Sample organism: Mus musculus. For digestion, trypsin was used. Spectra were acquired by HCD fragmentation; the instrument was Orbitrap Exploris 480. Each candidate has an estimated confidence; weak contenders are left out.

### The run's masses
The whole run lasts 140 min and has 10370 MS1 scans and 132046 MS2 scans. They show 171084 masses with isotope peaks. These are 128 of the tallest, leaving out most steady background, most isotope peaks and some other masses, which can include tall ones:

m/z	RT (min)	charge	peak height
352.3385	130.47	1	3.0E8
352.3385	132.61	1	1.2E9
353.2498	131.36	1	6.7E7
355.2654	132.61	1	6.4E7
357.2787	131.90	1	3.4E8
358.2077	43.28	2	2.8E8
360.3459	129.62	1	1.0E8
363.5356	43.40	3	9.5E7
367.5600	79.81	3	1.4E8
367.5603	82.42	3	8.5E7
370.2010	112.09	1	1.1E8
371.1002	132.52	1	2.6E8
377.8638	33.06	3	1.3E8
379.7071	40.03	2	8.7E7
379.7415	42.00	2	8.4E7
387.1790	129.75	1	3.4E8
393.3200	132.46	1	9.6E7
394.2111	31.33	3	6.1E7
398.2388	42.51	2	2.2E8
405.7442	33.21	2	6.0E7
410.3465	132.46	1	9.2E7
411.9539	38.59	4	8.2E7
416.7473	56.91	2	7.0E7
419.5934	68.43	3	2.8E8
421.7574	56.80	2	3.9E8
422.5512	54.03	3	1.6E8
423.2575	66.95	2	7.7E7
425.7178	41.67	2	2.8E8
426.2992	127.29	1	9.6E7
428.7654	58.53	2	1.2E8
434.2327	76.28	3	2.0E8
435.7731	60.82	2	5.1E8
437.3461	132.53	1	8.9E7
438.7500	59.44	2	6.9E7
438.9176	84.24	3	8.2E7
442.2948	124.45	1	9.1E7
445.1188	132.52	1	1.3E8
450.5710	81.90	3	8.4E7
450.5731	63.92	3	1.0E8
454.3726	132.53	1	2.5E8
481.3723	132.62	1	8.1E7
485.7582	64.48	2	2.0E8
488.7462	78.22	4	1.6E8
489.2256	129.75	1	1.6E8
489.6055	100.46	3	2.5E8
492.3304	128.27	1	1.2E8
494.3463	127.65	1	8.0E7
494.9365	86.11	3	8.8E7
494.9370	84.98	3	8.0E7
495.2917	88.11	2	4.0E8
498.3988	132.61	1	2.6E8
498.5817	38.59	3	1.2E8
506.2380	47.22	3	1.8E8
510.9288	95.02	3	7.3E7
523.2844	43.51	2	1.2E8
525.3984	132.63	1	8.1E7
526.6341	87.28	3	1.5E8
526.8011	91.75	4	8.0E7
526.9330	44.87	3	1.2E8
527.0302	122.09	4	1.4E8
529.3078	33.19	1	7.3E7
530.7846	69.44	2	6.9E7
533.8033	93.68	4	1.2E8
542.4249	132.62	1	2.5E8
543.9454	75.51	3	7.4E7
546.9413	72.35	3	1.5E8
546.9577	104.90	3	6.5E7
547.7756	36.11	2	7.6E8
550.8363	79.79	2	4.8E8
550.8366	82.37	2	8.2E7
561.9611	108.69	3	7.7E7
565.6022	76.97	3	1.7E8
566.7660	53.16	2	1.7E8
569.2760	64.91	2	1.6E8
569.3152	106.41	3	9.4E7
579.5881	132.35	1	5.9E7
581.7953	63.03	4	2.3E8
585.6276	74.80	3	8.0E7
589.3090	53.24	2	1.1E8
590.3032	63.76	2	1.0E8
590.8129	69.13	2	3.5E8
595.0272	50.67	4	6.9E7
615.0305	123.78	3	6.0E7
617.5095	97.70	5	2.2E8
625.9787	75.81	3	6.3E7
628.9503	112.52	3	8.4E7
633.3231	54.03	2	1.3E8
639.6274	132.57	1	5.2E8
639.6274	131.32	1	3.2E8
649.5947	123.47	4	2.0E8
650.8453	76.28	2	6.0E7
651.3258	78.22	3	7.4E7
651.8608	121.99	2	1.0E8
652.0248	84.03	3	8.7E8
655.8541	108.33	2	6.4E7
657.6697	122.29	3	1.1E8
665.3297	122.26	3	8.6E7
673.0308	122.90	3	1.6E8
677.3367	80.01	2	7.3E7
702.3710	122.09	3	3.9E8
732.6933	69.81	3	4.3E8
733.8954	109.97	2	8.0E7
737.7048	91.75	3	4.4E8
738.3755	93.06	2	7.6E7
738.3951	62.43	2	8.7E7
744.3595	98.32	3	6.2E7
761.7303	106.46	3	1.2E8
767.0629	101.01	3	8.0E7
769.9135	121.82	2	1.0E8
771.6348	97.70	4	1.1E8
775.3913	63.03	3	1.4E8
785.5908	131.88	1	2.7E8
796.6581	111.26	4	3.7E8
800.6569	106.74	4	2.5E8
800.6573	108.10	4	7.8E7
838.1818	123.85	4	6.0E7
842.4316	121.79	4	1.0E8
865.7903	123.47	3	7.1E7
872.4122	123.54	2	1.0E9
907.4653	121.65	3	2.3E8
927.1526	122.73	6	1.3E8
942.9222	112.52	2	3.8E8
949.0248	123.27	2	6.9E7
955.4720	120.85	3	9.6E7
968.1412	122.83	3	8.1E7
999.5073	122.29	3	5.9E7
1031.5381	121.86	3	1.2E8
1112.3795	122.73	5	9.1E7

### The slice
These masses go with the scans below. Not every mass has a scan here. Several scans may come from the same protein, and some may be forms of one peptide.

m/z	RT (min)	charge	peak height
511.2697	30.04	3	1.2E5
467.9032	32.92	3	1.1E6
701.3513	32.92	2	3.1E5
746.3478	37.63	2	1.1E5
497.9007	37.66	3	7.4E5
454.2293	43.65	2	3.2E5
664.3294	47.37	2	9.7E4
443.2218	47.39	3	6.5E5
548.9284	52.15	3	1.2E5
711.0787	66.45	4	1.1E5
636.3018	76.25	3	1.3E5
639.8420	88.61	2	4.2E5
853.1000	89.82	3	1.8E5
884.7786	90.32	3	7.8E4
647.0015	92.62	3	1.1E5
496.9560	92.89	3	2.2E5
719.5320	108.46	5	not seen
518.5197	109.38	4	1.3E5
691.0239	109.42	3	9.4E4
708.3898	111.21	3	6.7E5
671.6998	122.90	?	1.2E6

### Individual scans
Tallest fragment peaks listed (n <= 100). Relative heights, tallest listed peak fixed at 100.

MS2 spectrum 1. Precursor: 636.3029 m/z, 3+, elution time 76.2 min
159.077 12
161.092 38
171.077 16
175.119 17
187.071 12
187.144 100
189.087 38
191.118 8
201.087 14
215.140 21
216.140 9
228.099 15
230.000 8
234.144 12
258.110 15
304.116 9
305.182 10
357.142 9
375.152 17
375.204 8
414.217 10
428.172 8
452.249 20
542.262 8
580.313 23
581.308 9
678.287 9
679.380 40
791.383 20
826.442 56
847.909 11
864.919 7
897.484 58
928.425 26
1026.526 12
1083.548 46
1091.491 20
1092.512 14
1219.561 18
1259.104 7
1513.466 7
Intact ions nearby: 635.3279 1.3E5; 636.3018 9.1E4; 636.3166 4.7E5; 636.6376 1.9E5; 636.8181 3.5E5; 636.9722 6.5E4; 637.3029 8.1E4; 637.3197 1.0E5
Top candidate: TLSTDAVQYHLQMEDR (prob. 90%)
Marked peaks:
175.119: y1
678.287: y5
791.383: y6
928.425: y7
1091.491: y8
1219.561: y9
215.140: b2
187.144: a2
304.116: STD internal
414.217: YHL internal
Apparently also in the isolation window: STGEAFVQFASK [z=2] - b2 189.087, y2 234.144, y3 305.182, b4 375.152, y4 452.249, y5 580.313, y6 679.380, y7 826.442, y8 897.484, y9 1026.526, y10 1083.548

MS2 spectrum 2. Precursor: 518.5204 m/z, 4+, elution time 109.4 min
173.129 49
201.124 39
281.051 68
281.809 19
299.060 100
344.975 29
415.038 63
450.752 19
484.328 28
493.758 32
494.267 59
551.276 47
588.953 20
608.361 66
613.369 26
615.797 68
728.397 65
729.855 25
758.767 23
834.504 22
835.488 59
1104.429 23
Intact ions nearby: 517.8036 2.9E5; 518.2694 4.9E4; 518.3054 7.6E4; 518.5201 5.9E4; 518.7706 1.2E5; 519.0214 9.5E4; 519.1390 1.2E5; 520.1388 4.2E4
Top candidate: RLTLEDLEDSWDRGIPR (prob. 90%)
Marked peaks:
493.758: y8++
551.276: y9++
615.797: y10++
729.855: y12++
484.328: b4
613.369: b5
728.397: b6

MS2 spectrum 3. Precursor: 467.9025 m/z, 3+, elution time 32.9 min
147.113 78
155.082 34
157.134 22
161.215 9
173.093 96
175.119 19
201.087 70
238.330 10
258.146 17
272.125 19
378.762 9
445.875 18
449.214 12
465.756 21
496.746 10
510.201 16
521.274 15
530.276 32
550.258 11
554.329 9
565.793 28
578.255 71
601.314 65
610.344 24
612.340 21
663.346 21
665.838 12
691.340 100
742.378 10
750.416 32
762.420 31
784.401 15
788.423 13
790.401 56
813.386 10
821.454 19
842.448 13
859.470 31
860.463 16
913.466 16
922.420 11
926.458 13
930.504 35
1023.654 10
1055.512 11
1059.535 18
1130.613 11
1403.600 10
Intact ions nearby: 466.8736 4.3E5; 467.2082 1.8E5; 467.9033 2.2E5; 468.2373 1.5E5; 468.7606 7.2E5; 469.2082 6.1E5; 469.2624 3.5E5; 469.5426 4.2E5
Top candidate: AEAAEAANRELEK (prob. 99%)
Marked peaks:
147.113: y1
788.423: y6
859.470: y7
930.504: y8
465.756: y8++
1059.535: y9
530.276: y9++
565.793: y10++
601.314: y11++
665.838: y12++
201.087: b2
272.125: b3
258.146: y2-H2O
842.448: y7-NH3
913.466: y8-NH3
521.274: y9-H2O++
173.093: a2

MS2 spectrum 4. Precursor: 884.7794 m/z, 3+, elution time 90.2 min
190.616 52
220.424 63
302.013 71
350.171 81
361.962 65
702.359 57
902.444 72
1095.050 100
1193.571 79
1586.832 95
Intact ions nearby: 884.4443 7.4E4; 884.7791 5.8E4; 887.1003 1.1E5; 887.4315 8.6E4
Top candidate: SVYIGEETSVTLNDLKPATDYHAK via the M+1 peak (prob. 60%)
Marked peaks:
902.444: y8
1586.832: y14
1095.050: y20++
350.171: b3

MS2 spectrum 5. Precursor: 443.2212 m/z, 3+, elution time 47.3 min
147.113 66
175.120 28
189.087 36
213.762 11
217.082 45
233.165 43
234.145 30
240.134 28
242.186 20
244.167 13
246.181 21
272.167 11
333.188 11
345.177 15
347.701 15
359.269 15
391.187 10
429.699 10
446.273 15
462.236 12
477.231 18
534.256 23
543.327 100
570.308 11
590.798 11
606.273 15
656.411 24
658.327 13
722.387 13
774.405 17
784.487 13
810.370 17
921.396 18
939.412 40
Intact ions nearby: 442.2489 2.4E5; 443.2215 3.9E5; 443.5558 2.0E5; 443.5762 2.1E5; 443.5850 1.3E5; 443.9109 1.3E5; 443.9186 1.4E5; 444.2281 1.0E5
Top candidate: FLKEGFENESK (prob. 99%)
Marked peaks:
147.113: y1
234.145: y2
477.231: y4
606.273: y5
810.370: y7
939.412: y8
534.256: y9++
590.798: y10++
722.387: b6
345.177: y3-H2O
921.396: y8-H2O
233.165: a2
462.236: KEGF internal

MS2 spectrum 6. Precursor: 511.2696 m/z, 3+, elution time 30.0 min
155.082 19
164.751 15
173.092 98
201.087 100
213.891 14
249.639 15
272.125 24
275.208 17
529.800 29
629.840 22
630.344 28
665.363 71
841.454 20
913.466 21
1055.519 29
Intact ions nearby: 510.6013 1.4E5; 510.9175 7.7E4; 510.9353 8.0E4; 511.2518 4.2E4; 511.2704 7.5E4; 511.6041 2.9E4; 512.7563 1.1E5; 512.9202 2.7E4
Top candidate: AEAAEAANRELEKK via the M+2 peak (prob. 85%)
Marked peaks:
275.208: y2
529.800: y9++
629.840: y11++
665.363: y12++
201.087: b2
272.125: b3
173.092: a2
630.344: y11++ M+1

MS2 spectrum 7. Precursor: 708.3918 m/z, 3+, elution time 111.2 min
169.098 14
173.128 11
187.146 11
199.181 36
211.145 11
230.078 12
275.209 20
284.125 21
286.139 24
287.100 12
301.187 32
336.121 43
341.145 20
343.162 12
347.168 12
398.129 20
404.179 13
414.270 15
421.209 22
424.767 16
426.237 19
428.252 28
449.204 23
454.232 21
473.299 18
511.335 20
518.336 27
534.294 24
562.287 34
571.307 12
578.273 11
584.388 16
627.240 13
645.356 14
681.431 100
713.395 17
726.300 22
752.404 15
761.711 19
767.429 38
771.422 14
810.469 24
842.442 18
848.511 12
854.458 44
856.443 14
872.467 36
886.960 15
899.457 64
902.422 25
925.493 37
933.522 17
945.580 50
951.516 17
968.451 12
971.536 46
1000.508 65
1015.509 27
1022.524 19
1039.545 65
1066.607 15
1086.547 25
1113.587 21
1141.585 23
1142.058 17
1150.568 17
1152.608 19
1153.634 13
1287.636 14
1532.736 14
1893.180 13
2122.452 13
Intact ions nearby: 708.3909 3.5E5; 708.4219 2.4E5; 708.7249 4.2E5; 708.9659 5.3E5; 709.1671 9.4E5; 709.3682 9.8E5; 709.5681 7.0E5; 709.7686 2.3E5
Top candidate: TAVKELETVLNDEPGLLGPK (prob. 99%)
Marked peaks:
301.187: y3
414.270: y4
681.431: y7
810.469: y8
925.493: y9
1039.545: y10
1152.608: y11
771.422: b7
872.467: b8
971.536: b9
1022.524: y10-NH3
854.458: b8-H2O
1066.607: b10-H2O
534.294: b10-NH3++
284.125: EPG internal
343.162: LND internal
428.252: AVKE internal

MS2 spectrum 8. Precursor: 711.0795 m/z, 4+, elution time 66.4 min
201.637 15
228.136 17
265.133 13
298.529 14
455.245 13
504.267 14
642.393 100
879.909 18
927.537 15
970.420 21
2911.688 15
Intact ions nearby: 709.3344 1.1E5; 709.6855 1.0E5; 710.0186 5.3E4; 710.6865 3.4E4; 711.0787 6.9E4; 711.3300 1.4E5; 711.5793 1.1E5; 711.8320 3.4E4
Top candidate: DAQM[Oxidation]VHSNALNEDTQDELGDPRLEK (prob. 60%)
Marked peaks:
642.393: y5
927.537: y8
879.909: y15++
970.420: b9
228.136: LN internal

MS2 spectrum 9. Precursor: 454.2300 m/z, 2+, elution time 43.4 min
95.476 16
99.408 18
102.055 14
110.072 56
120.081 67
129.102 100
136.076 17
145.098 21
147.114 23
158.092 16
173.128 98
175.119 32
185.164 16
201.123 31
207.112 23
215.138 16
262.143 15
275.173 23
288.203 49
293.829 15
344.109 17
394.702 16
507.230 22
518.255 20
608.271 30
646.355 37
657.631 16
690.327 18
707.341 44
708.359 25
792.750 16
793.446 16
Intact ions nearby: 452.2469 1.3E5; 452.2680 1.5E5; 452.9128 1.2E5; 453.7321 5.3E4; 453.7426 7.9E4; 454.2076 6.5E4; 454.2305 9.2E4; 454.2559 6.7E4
Top candidate: SLVTNMDK (prob. 99%)
Marked peaks:
147.114: y1
262.143: y2
507.230: y4
608.271: y5
707.341: y6
201.123: b2
129.102: y1-H2O
173.128: a2

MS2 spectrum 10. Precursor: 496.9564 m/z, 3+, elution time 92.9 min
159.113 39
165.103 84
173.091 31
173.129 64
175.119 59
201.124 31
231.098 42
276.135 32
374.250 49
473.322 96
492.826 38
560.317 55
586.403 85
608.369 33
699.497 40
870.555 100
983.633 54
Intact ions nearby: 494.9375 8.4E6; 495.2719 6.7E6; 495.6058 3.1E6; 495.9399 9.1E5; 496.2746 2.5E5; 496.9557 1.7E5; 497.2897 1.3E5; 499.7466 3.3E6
Top candidate: FQTELGNLLVAKR (prob. 99%)
Marked peaks:
175.119: y1
374.250: y3
473.322: y4
586.403: y5
699.497: y6
870.555: y8
983.633: y9
276.135: b2
231.098: TE internal

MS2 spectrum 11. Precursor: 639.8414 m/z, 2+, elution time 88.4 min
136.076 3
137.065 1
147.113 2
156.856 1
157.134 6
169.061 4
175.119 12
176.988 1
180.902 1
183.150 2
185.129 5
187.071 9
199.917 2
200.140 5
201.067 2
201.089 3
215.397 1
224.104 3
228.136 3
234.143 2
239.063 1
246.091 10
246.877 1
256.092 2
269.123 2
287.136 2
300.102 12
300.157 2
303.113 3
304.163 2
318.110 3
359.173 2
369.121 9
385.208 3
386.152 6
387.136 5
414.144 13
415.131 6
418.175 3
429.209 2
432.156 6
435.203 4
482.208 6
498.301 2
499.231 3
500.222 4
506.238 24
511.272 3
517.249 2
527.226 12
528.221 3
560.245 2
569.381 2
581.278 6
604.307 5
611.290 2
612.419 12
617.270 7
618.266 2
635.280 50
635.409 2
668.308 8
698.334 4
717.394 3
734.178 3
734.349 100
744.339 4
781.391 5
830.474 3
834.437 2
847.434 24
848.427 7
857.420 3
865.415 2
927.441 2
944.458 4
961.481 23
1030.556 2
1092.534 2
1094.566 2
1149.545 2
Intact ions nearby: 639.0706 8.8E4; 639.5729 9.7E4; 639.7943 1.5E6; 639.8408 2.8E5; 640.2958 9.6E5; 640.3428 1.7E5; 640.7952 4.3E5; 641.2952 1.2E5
Top candidate: ALAEILGPYGM[Oxidation]K (prob. 90%)
Marked peaks:
147.113: y1
611.290: y5
668.308: y6
781.391: y7
1094.566: y10
185.129: b2
385.208: b4
498.301: b5
604.307: y6-CH4SO
717.394: y7-CH4SO
830.474: y8-CH4SO
1030.556: y10-CH4SO
157.134: a2
136.076: immonium Y
Apparently also in the isolation window: EGMNIVEAMER [z=2] - y1 175.119, b2 187.071, y2 304.163, b3 318.110, b4 432.156, y3 435.203, y4 506.238, y5 635.280, y6 734.349, y7 847.434, y8 961.481, y10 1149.545

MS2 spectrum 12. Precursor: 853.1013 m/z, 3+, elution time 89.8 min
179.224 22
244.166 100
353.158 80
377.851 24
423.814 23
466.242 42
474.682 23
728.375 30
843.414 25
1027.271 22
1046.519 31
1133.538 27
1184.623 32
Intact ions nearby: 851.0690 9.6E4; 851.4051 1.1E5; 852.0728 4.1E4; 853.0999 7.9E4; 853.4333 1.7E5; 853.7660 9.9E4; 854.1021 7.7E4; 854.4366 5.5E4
Top candidate: TNHIYVSSDDIKETGYTYILPK (prob. 60%)
Marked peaks:
244.166: y2
1184.623: y10
1046.519: y18++
353.158: b3
466.242: b4
728.375: b6

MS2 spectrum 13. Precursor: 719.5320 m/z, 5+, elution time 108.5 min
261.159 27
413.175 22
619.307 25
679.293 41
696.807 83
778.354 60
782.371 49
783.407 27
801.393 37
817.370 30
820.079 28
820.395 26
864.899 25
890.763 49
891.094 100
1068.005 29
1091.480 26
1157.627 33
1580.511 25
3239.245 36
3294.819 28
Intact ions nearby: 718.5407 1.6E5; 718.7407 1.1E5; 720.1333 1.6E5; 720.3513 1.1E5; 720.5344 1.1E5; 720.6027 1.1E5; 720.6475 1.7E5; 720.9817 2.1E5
Top candidate: no peptide assigned

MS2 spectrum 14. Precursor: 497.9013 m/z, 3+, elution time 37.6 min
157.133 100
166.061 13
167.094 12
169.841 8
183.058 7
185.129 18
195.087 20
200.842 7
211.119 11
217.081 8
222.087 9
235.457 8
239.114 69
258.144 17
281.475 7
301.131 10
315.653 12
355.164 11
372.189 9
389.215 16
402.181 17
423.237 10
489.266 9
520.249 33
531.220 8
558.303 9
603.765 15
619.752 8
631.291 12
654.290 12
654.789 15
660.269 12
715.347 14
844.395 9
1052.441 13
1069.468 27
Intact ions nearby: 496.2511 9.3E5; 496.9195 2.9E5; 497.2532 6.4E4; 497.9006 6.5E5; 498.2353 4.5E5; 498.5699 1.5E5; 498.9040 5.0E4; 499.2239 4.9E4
Top candidate: AITHYEEQMNQK (prob. 99%)
Marked peaks:
389.215: y3
520.249: y4
1069.468: y8
603.765: y9++
654.290: y10++
185.129: b2
423.237: b4
715.347: b6
844.395: b7
258.144: y2-NH3
372.189: y3-NH3
631.291: y5-NH3
1052.441: y8-NH3
157.133: a2
211.119: TH-CO internal
239.114: TH internal
301.131: HY internal
402.181: THY internal
531.220: THYE internal
654.789: y10++ M+1

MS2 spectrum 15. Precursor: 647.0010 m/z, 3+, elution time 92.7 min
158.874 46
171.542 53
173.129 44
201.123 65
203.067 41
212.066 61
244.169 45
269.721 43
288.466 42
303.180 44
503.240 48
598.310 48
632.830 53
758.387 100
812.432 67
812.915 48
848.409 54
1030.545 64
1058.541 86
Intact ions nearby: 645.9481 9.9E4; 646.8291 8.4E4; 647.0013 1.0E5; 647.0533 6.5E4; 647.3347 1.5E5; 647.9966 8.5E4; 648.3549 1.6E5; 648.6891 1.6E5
Top candidate: SDLETVVHQLEQEKQR (prob. 90%)
Marked peaks:
303.180: y2
598.310: y9++
812.432: y13++
203.067: b2

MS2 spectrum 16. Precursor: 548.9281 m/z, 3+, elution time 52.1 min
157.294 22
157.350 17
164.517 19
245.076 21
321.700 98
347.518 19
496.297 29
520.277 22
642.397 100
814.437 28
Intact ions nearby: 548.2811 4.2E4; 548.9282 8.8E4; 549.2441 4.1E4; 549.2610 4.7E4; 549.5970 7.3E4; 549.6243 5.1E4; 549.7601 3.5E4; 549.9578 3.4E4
Top candidate: EDTQDELGDPRLEK (prob. 60%)
Marked peaks:
642.397: y5
321.700: y5++
814.437: y7
245.076: b2
520.277: y9-NH3++

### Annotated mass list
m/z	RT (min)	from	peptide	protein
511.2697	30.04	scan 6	AEAAEAANRELEKK via the M+2 peak	Gbp2
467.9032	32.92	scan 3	AEAAEAANRELEK	Gbp2
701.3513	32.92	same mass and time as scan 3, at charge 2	AEAAEAANRELEK	Gbp2
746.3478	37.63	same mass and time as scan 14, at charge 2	AITHYEEQMNQK	Gbp2
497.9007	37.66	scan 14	AITHYEEQMNQK	Gbp2
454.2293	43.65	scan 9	SLVTNMDK	Nckap1l
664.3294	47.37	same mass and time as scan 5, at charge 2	FLKEGFENESK	Gbp2
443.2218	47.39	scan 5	FLKEGFENESK	Gbp2
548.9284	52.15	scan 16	EDTQDELGDPRLEK (uncertain)	Lrpap1, if the peptide is right
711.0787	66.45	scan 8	DAQM[Oxidation]VHSNALNEDTQDELGDPRLEK (uncertain)	Lrpap1, if the peptide is right
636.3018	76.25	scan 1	TLSTDAVQYHLQMEDR	Fndc3a
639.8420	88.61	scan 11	ALAEILGPYGM[Oxidation]K	Nckap1l
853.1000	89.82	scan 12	TNHIYVSSDDIKETGYTYILPK (uncertain)	Prpf8, if the peptide is right
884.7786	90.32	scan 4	SVYIGEETSVTLNDLKPATDYHAK via the M+1 peak (uncertain)	Fndc3a, if the peptide is right
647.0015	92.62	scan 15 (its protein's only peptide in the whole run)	SDLETVVHQLEQEKQR	Cep135 (rests on one peptide)
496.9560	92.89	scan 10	FQTELGNLLVAKR	Gbp2
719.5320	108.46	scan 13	unknown	-
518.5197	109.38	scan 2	RLTLEDLEDSWDRGIPR	Prpf8
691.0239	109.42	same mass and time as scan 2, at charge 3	RLTLEDLEDSWDRGIPR	Prpf8
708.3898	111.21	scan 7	TAVKELETVLNDEPGLLGPK	Nckap1l
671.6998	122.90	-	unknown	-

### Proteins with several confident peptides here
- Scans 3, 5, 6, 10 and 14: 5 peptides of Guanylate-binding protein 2 (Gbp2, Q9Z0E6). These scans cover residues 329-340, 378-390, 494-507 and 558-568 of its 589 residues.
- Scans 7, 9 and 11: 3 peptides of Nck-associated protein 1-like (Nckap1l, Q8K1X4). These scans cover residues 346-365, 671-678 and 839-850 of its 1134 residues.